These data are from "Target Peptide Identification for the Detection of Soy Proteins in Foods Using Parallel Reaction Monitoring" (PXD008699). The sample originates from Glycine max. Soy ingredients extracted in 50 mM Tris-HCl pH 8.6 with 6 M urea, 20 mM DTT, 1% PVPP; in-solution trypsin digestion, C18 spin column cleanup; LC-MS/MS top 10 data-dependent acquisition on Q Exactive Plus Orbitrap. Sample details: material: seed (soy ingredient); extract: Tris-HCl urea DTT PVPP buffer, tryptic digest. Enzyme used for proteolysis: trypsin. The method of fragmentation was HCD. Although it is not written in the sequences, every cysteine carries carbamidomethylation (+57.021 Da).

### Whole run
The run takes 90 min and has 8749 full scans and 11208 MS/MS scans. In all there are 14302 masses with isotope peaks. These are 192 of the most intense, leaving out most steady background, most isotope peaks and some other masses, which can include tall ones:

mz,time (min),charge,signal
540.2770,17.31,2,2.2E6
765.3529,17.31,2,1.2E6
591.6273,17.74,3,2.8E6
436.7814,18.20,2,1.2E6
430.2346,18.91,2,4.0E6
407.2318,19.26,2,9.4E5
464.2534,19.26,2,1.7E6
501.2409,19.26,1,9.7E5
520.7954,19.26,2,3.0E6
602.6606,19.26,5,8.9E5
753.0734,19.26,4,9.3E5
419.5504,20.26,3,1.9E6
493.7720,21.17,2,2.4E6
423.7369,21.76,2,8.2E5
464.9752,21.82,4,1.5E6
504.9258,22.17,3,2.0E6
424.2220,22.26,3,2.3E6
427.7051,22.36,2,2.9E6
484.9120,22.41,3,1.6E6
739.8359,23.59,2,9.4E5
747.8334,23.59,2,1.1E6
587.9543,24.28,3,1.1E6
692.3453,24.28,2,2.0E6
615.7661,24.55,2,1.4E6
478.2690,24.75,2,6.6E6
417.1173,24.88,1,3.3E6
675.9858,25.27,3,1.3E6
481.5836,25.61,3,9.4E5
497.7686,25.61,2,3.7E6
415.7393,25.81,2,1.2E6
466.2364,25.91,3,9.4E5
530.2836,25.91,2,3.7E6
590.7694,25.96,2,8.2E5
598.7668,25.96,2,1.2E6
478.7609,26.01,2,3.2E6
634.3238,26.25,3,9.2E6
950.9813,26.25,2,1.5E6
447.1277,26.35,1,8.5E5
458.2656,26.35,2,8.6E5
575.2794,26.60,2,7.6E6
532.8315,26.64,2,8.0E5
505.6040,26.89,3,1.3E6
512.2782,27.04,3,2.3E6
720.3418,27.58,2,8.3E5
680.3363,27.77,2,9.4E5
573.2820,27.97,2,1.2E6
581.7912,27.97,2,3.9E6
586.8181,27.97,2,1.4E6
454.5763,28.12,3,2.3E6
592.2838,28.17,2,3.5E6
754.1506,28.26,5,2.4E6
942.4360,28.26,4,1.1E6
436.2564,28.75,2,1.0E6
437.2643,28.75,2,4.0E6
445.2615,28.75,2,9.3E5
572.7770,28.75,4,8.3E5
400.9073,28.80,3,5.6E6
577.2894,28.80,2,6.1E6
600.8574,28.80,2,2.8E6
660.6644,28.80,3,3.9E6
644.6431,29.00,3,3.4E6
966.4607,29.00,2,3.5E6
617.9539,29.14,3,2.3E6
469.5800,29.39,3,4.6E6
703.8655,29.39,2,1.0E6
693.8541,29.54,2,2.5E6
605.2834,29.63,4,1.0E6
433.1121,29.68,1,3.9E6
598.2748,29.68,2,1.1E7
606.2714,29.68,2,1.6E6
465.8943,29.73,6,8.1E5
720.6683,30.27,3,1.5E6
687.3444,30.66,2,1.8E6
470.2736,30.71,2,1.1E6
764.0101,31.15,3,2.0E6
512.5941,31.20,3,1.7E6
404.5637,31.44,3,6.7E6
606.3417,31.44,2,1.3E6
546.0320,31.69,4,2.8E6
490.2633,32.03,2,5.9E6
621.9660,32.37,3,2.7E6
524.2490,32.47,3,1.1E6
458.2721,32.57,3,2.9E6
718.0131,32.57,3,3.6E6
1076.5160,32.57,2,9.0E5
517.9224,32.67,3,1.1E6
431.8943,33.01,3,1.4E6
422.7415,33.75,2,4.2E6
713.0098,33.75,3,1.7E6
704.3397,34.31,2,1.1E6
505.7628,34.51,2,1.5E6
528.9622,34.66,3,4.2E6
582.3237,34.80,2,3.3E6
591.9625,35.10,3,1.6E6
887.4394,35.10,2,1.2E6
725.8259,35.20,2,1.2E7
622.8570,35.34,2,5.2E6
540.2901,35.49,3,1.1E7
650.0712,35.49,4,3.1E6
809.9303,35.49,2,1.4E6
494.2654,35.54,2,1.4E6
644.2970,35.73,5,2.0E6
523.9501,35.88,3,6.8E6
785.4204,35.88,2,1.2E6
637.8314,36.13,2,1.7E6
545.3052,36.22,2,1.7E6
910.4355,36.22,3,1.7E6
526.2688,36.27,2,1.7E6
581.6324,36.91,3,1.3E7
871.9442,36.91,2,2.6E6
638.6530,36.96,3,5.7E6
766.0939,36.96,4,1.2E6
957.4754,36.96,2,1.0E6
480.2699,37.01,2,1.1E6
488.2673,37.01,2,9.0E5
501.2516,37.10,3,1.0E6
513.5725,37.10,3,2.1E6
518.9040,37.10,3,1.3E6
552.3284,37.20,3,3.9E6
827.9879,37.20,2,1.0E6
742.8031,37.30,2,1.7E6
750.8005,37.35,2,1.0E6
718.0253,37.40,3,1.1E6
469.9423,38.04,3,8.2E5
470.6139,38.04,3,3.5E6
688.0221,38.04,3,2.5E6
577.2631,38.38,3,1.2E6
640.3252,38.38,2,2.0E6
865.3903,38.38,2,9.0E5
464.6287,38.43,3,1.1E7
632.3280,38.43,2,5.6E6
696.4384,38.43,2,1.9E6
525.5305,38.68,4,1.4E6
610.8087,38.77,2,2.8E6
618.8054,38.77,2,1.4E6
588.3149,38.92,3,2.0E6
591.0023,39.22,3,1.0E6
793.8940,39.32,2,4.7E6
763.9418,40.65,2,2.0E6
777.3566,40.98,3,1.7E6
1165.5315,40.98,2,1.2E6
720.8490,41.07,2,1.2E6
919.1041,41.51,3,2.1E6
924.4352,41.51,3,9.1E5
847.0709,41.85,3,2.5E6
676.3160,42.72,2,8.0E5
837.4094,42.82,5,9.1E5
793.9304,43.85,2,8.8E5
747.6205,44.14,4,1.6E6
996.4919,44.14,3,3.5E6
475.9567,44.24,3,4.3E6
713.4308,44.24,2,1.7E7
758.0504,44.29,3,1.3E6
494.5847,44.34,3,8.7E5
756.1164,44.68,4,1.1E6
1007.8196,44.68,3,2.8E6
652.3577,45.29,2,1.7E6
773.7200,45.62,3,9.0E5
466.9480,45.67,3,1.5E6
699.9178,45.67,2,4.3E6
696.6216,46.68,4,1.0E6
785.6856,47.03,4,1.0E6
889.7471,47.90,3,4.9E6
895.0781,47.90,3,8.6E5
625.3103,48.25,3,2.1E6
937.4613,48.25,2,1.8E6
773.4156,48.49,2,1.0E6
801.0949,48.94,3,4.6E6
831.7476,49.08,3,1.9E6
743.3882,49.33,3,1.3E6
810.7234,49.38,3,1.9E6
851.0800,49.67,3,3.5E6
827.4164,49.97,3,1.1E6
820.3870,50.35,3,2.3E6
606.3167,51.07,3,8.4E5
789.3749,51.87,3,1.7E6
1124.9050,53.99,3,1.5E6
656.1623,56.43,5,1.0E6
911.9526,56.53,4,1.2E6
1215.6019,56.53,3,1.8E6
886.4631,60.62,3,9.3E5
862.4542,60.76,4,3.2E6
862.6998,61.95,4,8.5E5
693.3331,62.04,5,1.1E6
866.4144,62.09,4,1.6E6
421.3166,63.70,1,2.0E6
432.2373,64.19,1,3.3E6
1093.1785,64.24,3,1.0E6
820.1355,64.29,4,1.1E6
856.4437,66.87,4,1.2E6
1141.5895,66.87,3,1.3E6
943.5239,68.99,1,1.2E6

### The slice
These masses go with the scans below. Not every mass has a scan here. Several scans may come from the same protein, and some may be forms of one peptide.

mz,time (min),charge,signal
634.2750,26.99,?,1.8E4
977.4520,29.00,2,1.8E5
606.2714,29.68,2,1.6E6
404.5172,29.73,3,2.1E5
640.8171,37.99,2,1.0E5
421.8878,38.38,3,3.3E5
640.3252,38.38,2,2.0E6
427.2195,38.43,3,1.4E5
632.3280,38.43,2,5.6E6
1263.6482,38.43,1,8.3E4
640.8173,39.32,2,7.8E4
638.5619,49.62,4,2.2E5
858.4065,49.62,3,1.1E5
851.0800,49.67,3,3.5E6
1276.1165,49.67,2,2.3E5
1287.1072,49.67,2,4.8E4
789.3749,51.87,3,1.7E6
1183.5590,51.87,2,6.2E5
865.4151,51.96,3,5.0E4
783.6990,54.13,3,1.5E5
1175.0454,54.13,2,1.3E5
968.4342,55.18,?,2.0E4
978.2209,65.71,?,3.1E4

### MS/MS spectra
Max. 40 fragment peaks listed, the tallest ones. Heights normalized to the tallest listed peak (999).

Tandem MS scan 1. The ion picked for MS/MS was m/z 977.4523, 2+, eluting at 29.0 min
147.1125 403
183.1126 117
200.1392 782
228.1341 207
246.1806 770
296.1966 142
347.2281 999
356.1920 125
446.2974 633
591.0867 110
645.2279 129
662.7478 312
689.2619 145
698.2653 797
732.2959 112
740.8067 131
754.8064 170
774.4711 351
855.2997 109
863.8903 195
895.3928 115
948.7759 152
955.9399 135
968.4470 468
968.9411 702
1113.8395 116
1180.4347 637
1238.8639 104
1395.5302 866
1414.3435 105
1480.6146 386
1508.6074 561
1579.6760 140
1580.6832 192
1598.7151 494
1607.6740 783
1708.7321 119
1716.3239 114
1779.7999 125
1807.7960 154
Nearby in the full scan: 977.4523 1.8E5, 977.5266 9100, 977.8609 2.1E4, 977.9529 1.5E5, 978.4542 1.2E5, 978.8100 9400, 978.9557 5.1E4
Peak assignments:
y1 +K	147.1125
y2 +V	246.1806
y3 +T	347.2281
y4 +V	446.2974
y8	774.4711
y15	1598.7151
y16²⁺ +Q	863.8903
b2 +NL	228.1341
b3 +Q	356.1920
b10	1180.4347
b13 +SGA	1395.5302
b14 +I	1508.6074
b15 +V	1607.6740
b16 +T	1708.7321
b17 +V	1807.7960
a2	200.1392
a14	1480.6146
a15	1579.6760
a17	1779.7999
precursor-H2O²⁺	968.4470
precursor-NH3²⁺	968.9411
a15 isotope	1580.6832
Likeliest peptide: NLQGENEEEDSGAIVTVK, carrying a sodium ion in place of a proton (+21.982 Da) at an undetermined site - 0.40
Protein: Glycinin G2 (GY2, P04405), if the peptide is right

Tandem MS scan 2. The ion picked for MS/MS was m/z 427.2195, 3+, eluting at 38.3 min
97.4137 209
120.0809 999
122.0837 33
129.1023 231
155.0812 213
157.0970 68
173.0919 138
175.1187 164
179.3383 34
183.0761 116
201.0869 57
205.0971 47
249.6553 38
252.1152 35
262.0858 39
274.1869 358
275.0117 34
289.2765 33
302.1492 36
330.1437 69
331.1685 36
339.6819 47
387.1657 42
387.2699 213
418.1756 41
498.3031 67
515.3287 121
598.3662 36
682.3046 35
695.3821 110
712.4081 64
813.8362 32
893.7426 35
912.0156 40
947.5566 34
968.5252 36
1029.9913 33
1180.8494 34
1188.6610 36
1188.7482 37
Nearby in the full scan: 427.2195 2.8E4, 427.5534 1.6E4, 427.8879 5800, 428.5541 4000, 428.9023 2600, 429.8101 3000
Peak assignments:
y1 +R	175.1187
y2 +V	274.1869
y3 +I	387.2699
y4 +Q	515.3287
b2 +EA	201.0869
y4-NH3	498.3031
y4-NH3²⁺	249.6553
y5-CH4SO	598.3662
y6-CH4SO	712.4081
b2-H2O	183.0761
b3-H2O	330.1437
b4-H2O	387.1657
a2	173.0919
int. GV-CO	129.1023
int. GV	157.0970
int. FG	205.0971
int. NM(+15.99)	262.0858
int. GVNM(+15.99)	418.1756
imm F	120.0809
Likeliest peptide: EAFGVNM(+15.99)QIVR - 0.99
Protein: Glycinin G2 (GY2, P04405)

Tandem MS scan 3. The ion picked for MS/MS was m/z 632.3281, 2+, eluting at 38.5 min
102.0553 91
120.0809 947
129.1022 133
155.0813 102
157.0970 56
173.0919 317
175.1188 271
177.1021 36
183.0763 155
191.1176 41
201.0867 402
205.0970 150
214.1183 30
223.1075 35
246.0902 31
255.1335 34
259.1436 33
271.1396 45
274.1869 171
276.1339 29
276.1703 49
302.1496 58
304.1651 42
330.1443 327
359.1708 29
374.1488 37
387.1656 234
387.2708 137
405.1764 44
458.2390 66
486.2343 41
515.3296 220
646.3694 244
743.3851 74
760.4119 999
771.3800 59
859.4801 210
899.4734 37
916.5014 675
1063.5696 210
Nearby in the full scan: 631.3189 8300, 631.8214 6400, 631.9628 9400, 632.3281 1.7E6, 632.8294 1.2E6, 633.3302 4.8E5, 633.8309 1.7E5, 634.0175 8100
Against scan 2, the neutral mass is about 16.00 Da lighter. The peaks in common include that scan's b2, y1, y2, y3 and y4.
Peak assignments:
y1 +R	175.1188
y2 +V	274.1869
y3 +I	387.2708
y4 +Q	515.3296
y5 +M	646.3694
y6 +N	760.4119
y7 +V	859.4801
y8 +G	916.5014
y9 +F	1063.5696
b2 +EA	201.0867
b4 +FG	405.1764
y6-NH3	743.3851
y8-NH3	899.4734
b2-H2O	183.0763
b3-H2O	330.1443
b4-H2O	387.1656
b5-H2O	486.2343
a1	102.0553
a2	173.0919
int. GV-CO	129.1022
int. GV	157.0970
int. FG-CO	177.1021
int. FG	205.0970
int. VN	214.1183
int. NM	246.0902
int. GVN	271.1396
int. AFG	276.1339
int. FGV	304.1651
int. NMQ	374.1488
imm F	120.0809
Likeliest peptide: EAFGVNMQIVR - 0.99
Protein: Glycinin G2 (GY2, P04405)

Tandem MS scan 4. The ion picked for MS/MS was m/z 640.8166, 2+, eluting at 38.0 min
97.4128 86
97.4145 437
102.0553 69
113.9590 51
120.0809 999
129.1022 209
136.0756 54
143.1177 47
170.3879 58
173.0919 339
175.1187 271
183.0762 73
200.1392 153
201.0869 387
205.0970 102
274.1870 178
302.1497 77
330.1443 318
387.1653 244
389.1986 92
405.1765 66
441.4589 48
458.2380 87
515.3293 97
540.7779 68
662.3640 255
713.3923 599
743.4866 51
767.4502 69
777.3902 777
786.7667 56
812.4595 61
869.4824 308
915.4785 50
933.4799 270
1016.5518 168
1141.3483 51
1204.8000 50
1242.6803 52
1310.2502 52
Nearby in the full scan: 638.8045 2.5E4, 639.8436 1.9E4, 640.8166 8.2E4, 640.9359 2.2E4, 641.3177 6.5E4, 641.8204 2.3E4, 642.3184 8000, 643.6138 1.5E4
Compared with scan 2, this peptide measures about 0.98 Da heavier. Recurring here: that scan's b2, y1, y2 and y4.
Peak assignments:
y1 +R	175.1187
y2 +V	274.1870
y4 +QI	515.3293
y5 +M(+15.99)	662.3640
y6 +N(+0.98)	777.3902
y6²⁺	389.1986
y8 +GV	933.4799
y9²⁺ +F	540.7779
b2 +EA	201.0869
b4 +FG	405.1765
y6-CH4SO	713.3923
y7-CH4SO	812.4595
y8-CH4SO	869.4824
y9-CH4SO	1016.5518
b2-H2O	183.0762
b3-H2O	330.1443
b4-H2O	387.1653
a1	102.0553
a2	173.0919
int. FG	205.0970
imm F	120.0809
Likeliest peptide: EAFGVN(+0.98)M(+15.99)QIVR - 0.99
Protein: Glycinin G2 (GY2, P04405)

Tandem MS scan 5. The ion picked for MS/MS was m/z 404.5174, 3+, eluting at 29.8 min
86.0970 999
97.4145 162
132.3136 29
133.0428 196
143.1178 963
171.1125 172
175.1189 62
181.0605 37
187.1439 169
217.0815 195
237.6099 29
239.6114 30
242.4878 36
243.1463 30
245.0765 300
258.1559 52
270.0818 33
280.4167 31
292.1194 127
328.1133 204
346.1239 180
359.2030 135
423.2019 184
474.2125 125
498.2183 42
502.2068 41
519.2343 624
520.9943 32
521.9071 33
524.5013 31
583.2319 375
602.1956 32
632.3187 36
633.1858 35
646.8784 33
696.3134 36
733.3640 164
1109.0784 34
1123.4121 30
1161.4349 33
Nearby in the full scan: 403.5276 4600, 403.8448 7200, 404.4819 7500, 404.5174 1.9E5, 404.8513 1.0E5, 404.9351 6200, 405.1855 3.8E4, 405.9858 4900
Peak assignments:
y1 +R	175.1189
y3 +TM(+15.99)	423.2019
y4 +C	583.2319
y4²⁺	292.1194
y5 +I	696.3134
b2 +GI	171.1125
y2-CH4SO	258.1559
y3-CH4SO	359.2030
y4-CH4SO	519.2343
y5-CH4SO	632.3187
y6-CH4SO	733.3640
b5-H2O	498.2183
a2	143.1178
int. DE-CO	217.0815
int. DE	245.0765
int. DET-H2O	328.1133
int. DET	346.1239
imm L/I	86.0970
imm C(cam)	133.0428
Likeliest peptide: GIDETICTM(+15.99)R - 0.99
Protein: Glycinin G2 (GY2, P04405) (or a close relative)

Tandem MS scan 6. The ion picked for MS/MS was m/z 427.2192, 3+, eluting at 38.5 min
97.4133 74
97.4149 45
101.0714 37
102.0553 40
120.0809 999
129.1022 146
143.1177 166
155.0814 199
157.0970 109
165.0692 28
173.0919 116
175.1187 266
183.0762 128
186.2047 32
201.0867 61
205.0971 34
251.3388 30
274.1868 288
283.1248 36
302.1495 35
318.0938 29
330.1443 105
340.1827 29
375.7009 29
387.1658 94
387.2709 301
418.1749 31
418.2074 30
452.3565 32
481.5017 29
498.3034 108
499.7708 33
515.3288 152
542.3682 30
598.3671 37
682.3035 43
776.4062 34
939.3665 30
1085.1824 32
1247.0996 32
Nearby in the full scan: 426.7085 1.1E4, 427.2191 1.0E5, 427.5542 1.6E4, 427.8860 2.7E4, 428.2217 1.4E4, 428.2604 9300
Same precursor as scan 2 and at about the same time. Shared peaks include that scan's b2, y1, y2, y3 and y4.
Peak assignments:
y1 +R	175.1187
y2 +V	274.1868
y3 +I	387.2709
y4 +Q	515.3288
y6 +NM(+15.99)	776.4062
b2 +EA	201.0867
y4-NH3	498.3034
y5-CH4SO	598.3671
b2-H2O	183.0762
b3-H2O	330.1443
b4-H2O	387.1658
a1	102.0553
a2	173.0919
int. GV-CO	129.1022
int. GV	157.0970
int. FG	205.0971
int. GVNM(+15.99)	418.1749
int. FGVN	418.2074
imm Q	101.0714
imm F	120.0809
Likeliest peptide: EAFGVNM(+15.99)QIVR - 0.99
Protein: Glycinin G2 (GY2, P04405)

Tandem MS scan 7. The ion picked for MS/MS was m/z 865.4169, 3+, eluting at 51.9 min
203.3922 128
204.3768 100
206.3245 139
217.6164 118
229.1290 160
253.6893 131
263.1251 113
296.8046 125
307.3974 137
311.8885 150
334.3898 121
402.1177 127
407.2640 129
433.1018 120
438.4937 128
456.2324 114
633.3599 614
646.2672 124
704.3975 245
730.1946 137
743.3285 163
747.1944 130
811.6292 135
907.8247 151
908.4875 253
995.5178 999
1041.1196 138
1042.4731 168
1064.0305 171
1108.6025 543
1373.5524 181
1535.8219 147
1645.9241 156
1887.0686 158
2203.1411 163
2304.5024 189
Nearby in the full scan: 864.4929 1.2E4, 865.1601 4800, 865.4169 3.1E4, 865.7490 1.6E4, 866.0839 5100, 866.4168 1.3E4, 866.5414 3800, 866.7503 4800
Peak assignments:
y3 +FLK	407.2640
y5 +PE	633.3599
y6 +A	704.3975
y8 +GF	908.4875
y9 +S	995.5178
y10 +L	1108.6025
b2 +(+43.01)-GK	229.1290
b6	743.3285
b12	1373.5524
Likeliest peptide: (+43.01)-GKQQEEENEGSNILSGFAPEFLK - 0.35
Protein: Glycinin G2 (GY2, P04405), if the peptide is right

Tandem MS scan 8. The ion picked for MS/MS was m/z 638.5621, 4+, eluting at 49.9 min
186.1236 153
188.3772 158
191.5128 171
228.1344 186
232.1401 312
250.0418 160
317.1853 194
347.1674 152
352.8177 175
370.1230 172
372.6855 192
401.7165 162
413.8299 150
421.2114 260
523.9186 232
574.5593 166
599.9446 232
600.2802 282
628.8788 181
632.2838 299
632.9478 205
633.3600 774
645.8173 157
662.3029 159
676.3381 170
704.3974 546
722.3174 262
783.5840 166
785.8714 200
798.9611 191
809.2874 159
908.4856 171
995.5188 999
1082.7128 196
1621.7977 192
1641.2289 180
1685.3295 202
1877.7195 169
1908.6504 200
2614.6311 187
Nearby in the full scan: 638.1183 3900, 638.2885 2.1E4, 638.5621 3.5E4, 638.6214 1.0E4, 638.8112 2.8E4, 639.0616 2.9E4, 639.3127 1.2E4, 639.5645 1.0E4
Peak assignments:
y5	633.3600
y5²⁺	317.1853
y6 +A	704.3974
y8 +GF	908.4856
y9 +S	995.5188
b2 +GK	186.1236
b13²⁺	722.3174
Likeliest peptide: GKQQEEENEGSNILSGFAPEFLK - 0.90
Protein: Glycinin G2 (GY2, P04405)

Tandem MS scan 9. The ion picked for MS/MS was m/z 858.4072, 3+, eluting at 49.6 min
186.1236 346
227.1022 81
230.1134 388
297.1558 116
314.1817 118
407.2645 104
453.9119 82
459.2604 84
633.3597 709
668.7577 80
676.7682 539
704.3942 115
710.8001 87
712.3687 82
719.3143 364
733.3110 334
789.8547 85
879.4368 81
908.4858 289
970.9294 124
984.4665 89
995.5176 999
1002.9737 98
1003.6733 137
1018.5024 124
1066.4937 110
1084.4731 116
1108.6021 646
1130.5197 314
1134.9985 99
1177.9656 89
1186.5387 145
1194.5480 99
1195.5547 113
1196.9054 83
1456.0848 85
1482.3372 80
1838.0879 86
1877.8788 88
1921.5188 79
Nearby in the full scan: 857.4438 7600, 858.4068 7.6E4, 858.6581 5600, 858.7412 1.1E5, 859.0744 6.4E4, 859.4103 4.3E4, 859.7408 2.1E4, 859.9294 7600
Peak assignments:
y3 +FLK	407.2645
y5 +PE	633.3597
y6 +A	704.3942
y8 +GF	908.4858
y9 +S	995.5176
y10 +L	1108.6021
y19²⁺	1066.4937
y20²⁺ +Q	1130.5197
y21²⁺ +Q	1194.5480
b2 +GK	186.1236
b3 +Q	314.1817
b12²⁺	676.7682
b13²⁺ +I	733.3110
b14²⁺ +L	789.8547
b18²⁺	970.9294
b3-NH3	297.1558
int. PE	227.1022
Likeliest peptide: GKQQEEENEGSNILSGFAPEFLK with a sodium ion in place of a proton (+21.982 Da) (unlocalised) - 0.40
Protein: Glycinin G2 (GY2, P04405), if the peptide is right

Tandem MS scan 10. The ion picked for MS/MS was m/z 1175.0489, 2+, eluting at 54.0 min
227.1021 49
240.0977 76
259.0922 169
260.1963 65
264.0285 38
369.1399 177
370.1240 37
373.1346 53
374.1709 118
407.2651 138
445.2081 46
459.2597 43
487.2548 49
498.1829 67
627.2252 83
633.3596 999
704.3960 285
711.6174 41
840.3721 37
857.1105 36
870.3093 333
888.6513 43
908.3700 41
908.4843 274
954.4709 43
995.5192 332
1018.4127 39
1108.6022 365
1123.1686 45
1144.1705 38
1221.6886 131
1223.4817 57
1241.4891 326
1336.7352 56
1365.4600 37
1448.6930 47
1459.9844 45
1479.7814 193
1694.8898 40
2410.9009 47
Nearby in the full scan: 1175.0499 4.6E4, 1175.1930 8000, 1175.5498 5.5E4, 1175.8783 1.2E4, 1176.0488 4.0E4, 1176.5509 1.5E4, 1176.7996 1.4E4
Against scan 8, this peptide measures about 202.14 Da lighter. The peaks in common include that scan's y5, y6, y8 and y9.
Peak assignments:
y2 +LK	260.1963
y3 +F	407.2651
y5 +PE	633.3596
y6 +A	704.3960
y8 +GF	908.4843
y9 +S	995.5192
y10 +L	1108.6022
y11 +I	1221.6886
y14 +GSN	1479.7814
b2 +(-17.03)-QQ	240.0977
b3 +E	369.1399
b4 +E	498.1829
b5 +E	627.2252
b7 +NE	870.3093
b11	1241.4891
b11-H2O	1223.4817
int. PE	227.1021
int. EE	259.0922
int. EEN	373.1346
int. PEF	374.1709
int. FAPE	445.2081
int. PEFL	487.2548
Likeliest peptide: (-17.03)-QQEEENEGSNILSGFAPEFLK - 0.99
Protein: Glycinin G2 (GY2, P04405)

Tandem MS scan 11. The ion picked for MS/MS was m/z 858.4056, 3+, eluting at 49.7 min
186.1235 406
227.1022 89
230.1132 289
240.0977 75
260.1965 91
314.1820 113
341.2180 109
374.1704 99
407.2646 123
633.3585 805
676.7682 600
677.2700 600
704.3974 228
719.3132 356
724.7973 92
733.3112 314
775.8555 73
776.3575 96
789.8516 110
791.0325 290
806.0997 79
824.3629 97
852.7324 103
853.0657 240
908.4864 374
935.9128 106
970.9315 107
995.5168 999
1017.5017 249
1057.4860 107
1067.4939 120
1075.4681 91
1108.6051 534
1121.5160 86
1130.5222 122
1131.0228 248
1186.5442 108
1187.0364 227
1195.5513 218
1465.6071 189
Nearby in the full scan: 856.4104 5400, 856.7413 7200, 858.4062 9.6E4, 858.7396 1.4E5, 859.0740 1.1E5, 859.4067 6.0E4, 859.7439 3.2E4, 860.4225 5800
Peak assignments:
y2 +LK	260.1965
y3 +F	407.2646
y5 +PE	633.3585
y6 +A	704.3974
y8 +GF	908.4864
y9 +S	995.5168
y10 +L	1108.6051
y20²⁺	1130.5222
b2 +GK	186.1235
b3 +Q	314.1820
b12²⁺	676.7682
b13 +I	1465.6071
b13²⁺	733.3112
b14²⁺ +L	789.8516
b18²⁺	970.9315
y19-H2O²⁺	1057.4860
y20-H2O²⁺	1121.5160
b13-NH3²⁺	724.7973
b15-H2O²⁺	824.3629
b20-NH3²⁺	1075.4681
precursor-NH3³⁺	852.7324
int. PE	227.1022
int. NIL	341.2180
int. PEF	374.1704
b12²⁺ isotope	677.2700
precursor-NH3³⁺ isotope	853.0657
y20²⁺ isotope	1131.0228
Likeliest peptide: GKQQEEENEGSNILSGFAPEFLK + a sodium ion in place of a proton (+21.982 Da) (site open) - 0.40
Protein: Glycinin G2 (GY2, P04405), if the peptide is right

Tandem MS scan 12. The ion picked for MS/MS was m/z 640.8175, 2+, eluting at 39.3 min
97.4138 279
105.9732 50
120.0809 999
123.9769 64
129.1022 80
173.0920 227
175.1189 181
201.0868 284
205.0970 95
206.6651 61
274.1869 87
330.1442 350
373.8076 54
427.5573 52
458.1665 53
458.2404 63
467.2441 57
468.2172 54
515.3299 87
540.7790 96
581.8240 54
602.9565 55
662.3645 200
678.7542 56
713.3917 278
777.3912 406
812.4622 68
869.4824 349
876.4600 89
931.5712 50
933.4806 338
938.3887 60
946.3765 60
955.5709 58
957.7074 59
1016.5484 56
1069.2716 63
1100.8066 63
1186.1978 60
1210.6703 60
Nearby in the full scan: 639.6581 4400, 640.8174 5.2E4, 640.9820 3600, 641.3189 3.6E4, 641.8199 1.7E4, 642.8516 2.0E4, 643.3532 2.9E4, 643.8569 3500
Same precursor as scan 4. Shared peaks include that scan's b2, y1, y2, y4, y5, y6, y8 and y9²⁺.
Peak assignments:
y1 +R	175.1189
y2 +V	274.1869
y4 +QI	515.3299
y5 +M(+15.99)	662.3645
y6 +N(+0.98)	777.3912
y7 +V	876.4600
y8 +G	933.4806
y8²⁺	467.2441
y9²⁺ +F	540.7790
b2 +EA	201.0868
y6-CH4SO	713.3917
y7-CH4SO	812.4622
y8-CH4SO	869.4824
y9-CH4SO	1016.5484
b3-H2O	330.1442
a2	173.0920
int. FG	205.0970
imm F	120.0809
Likeliest peptide: EAFGVN(+0.98)M(+15.99)QIVR - 0.99
Protein: Glycinin G2 (GY2, P04405)

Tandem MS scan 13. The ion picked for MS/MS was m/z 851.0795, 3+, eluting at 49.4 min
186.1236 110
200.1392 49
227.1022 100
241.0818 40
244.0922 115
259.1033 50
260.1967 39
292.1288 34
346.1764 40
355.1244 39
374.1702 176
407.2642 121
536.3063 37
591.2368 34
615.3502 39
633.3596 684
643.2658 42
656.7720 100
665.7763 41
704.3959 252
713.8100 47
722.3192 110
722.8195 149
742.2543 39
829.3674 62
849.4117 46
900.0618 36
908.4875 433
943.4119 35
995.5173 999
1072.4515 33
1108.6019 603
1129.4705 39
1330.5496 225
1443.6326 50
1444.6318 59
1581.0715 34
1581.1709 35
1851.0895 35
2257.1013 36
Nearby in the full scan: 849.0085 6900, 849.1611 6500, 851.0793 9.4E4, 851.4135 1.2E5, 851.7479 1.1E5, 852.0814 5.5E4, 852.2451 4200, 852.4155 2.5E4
Same neutral mass as scan 8, in a different charge state and at about the same time. Shared peaks include scan 8's b2, b13²⁺, y5, y6, y8 and y9.
Peak assignments:
y2 +LK	260.1967
y3 +F	407.2642
y4 +E	536.3063
y5 +P	633.3596
y6 +A	704.3959
y8 +GF	908.4875
y9 +S	995.5173
y10 +L	1108.6019
b2 +GK	186.1236
b7	829.3674
b8 +N	943.4119
b9 +E	1072.4515
b10 +G	1129.4705
b12 +SN	1330.5496
b12²⁺	665.7763
b13 +I	1443.6326
b13²⁺	722.3192
y5-H2O	615.3502
b12-H2O²⁺	656.7720
b13-NH3²⁺	713.8100
int. PE	227.1022
int. EN	244.0922
int. GSN	259.1033
int. SGF	292.1288
int. PEF	374.1702
b13²⁺ isotope	722.8195
b13 isotope	1444.6318
Likeliest peptide: GKQQEEENEGSNILSGFAPEFLK - 0.99
Protein: Glycinin G2 (GY2, P04405)

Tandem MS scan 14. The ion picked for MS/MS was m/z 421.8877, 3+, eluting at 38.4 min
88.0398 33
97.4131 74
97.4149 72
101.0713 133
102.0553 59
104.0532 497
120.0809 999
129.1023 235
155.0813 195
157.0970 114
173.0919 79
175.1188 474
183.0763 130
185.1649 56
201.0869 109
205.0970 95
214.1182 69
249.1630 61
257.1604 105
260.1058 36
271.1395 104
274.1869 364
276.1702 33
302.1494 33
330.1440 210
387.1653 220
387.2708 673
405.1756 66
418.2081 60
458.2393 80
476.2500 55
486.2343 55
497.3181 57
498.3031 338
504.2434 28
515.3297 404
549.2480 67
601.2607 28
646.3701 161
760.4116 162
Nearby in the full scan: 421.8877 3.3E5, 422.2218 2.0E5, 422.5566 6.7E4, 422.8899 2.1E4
The same neutral mass as scan 3, in a different charge state and at about the same time. The peaks in common include scan 3's b2, b4, y1, y2, y3, y4, y5 and y6.
Peak assignments:
y1 +R	175.1188
y2 +V	274.1869
y3 +I	387.2708
y4 +Q	515.3297
y5 +M	646.3701
y6 +N	760.4116
b2 +EA	201.0869
b4 +FG	405.1756
b5 +V	504.2434
y2-NH3	257.1604
y4-H2O	497.3181
y4-NH3	498.3031
b2-H2O	183.0763
b3-H2O	330.1440
b4-H2O	387.1653
b5-H2O	486.2343
b6-NH3	601.2607
a1	102.0553
a2	173.0919
a5	476.2500
int. GV-CO	129.1023
int. GV	157.0970
int. FG	205.0970
int. VN	214.1182
int. MQ	260.1058
int. GVN	271.1395
int. FGVN	418.2081
imm Q	101.0713
imm M	104.0532
imm F	120.0809
Likeliest peptide: EAFGVNMQIVR - 0.99
Protein: Glycinin G2 (GY2, P04405)

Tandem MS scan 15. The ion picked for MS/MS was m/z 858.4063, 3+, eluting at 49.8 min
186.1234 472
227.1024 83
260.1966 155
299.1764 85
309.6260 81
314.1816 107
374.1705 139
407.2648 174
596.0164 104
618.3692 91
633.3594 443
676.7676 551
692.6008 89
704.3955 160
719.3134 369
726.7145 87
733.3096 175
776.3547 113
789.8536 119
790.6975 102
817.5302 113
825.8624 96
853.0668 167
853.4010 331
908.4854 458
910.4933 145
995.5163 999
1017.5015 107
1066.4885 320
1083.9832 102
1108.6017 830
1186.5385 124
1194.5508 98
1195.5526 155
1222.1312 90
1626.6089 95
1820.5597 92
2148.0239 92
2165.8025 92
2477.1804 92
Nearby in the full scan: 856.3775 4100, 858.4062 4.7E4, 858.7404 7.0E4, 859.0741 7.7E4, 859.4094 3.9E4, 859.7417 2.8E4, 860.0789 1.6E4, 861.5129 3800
Against scan 8, this peptide measures about 21.98 Da heavier. The peaks in common include scan 8's b2, y5, y6, y8 and y9. Shifted by that mass, divided by the ion's charge: scan 8's b13²⁺ to 733.3096.
Peak assignments:
y2 +LK	260.1966
y3 +F	407.2648
y5 +PE	633.3594
y6 +A	704.3955
y8 +GF	908.4854
y9 +S	995.5163
y10 +L	1108.6017
y19²⁺	1066.4885
y21²⁺ +QQ	1194.5508
b2 +GK	186.1234
b3 +Q	314.1816
b12²⁺	676.7676
b13²⁺ +I	733.3096
b14²⁺ +L	789.8536
b20²⁺	1083.9832
int. PE	227.1024
int. PEF	374.1705
Likeliest peptide: GKQQEEENEGSNILSGFAPEFLK and a sodium ion in place of a proton (+21.982 Da), position not fixed by the fragments - 0.90
Protein: Glycinin G2 (GY2, P04405)

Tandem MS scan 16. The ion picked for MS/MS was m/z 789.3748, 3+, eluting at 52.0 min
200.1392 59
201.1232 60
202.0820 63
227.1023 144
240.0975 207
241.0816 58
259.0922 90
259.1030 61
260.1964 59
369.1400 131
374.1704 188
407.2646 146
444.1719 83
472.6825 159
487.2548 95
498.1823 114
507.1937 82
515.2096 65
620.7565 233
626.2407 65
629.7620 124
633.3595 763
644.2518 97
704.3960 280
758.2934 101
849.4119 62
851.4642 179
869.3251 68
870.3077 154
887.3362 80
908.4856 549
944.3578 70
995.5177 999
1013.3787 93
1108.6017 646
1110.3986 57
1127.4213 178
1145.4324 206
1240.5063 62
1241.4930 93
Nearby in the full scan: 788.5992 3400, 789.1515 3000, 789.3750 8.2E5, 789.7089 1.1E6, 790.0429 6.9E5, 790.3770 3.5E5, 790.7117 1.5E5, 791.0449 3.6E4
Against scan 10, this peptide measures about 17.02 Da heavier. Recurring here: that scan's y2, y3, y5, y6, y8, y9 and y10. Shifted by that mass: scan 10's b4 to 515.2096, b5 to 644.2518, b7 to 887.3362.
Peak assignments:
y2 +LK	260.1964
y3 +F	407.2646
y5 +PE	633.3595
y6 +A	704.3960
y7 +F	851.4642
y8 +G	908.4856
y9 +S	995.5177
y10 +L	1108.6017
b4	515.2096
b5 +E	644.2518
b6 +N	758.2934
b7 +E	887.3362
b8 +G	944.3578
b10 +SN	1145.4324
b2-NH3	240.0975
b3-NH3	369.1400
b4-NH3	498.1823
b5-H2O	626.2407
b7-H2O	869.3251
b7-NH3	870.3077
b9-H2O	1013.3787
b10-H2O	1127.4213
b11-H2O	1240.5063
b11-NH3	1241.4930
int. LS	201.1232
int. SN	202.0820
int. PE	227.1023
int. EE-H2O	241.0816
int. EE	259.0922
int. GSN	259.1030
int. PEF	374.1704
int. PEFL	487.2548
Likeliest peptide: QQEEENEGSNILSGFAPEFLK - 0.99
Protein: Glycinin G2 (GY2, P04405)

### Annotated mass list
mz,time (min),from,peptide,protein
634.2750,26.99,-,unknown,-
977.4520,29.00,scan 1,NLQGENEEEDSGAIVTVK with a sodium ion in place of a proton (+21.982 Da) (unlocalised) (only a guess),"GY2, if the peptide is right"
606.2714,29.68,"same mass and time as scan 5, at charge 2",GIDETICTM(+15.99)R,GY2 (or a close relative)
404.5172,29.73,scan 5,GIDETICTM(+15.99)R,GY2 (or a close relative)
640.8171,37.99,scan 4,EAFGVN(+0.98)M(+15.99)QIVR,GY2
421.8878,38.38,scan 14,EAFGVNMQIVR,GY2
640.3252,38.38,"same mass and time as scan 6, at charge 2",EAFGVNM(+15.99)QIVR,GY2
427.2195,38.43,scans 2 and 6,EAFGVNM(+15.99)QIVR,GY2
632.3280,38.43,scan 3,EAFGVNMQIVR,GY2
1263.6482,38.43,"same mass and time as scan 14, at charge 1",EAFGVNMQIVR,GY2
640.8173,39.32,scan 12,EAFGVN(+0.98)M(+15.99)QIVR,GY2
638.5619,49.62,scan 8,GKQQEEENEGSNILSGFAPEFLK,GY2
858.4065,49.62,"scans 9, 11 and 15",GKQQEEENEGSNILSGFAPEFLK with a sodium ion in place of a proton (+21.982 Da); the site is not settled,GY2
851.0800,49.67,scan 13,GKQQEEENEGSNILSGFAPEFLK,GY2
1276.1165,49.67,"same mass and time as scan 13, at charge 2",GKQQEEENEGSNILSGFAPEFLK,GY2
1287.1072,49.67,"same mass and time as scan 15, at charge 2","GKQQEEENEGSNILSGFAPEFLK and a sodium ion in place of a proton (+21.982 Da), position not fixed by the fragments",GY2
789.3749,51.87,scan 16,QQEEENEGSNILSGFAPEFLK,GY2
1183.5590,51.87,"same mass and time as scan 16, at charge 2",QQEEENEGSNILSGFAPEFLK,GY2
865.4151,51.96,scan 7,(+43.01)-GKQQEEENEGSNILSGFAPEFLK (only a guess),"GY2, if the peptide is right"
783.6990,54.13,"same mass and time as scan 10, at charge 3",(-17.03)-QQEEENEGSNILSGFAPEFLK,GY2
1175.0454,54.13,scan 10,(-17.03)-QQEEENEGSNILSGFAPEFLK,GY2
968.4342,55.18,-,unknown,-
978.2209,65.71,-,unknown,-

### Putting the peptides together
- Scans 2, 3, 4, 5, 6, 8, 10, 12, 13, 14, 15 and 16: 4 peptides of Glycinin G2 (GY2, P04405). These scans cover residues 205-238 and 301-310 of its 485 residues. 1 of the peptides could also come from a close relative. Scans 1, 7, 9 and 11 may belong here too.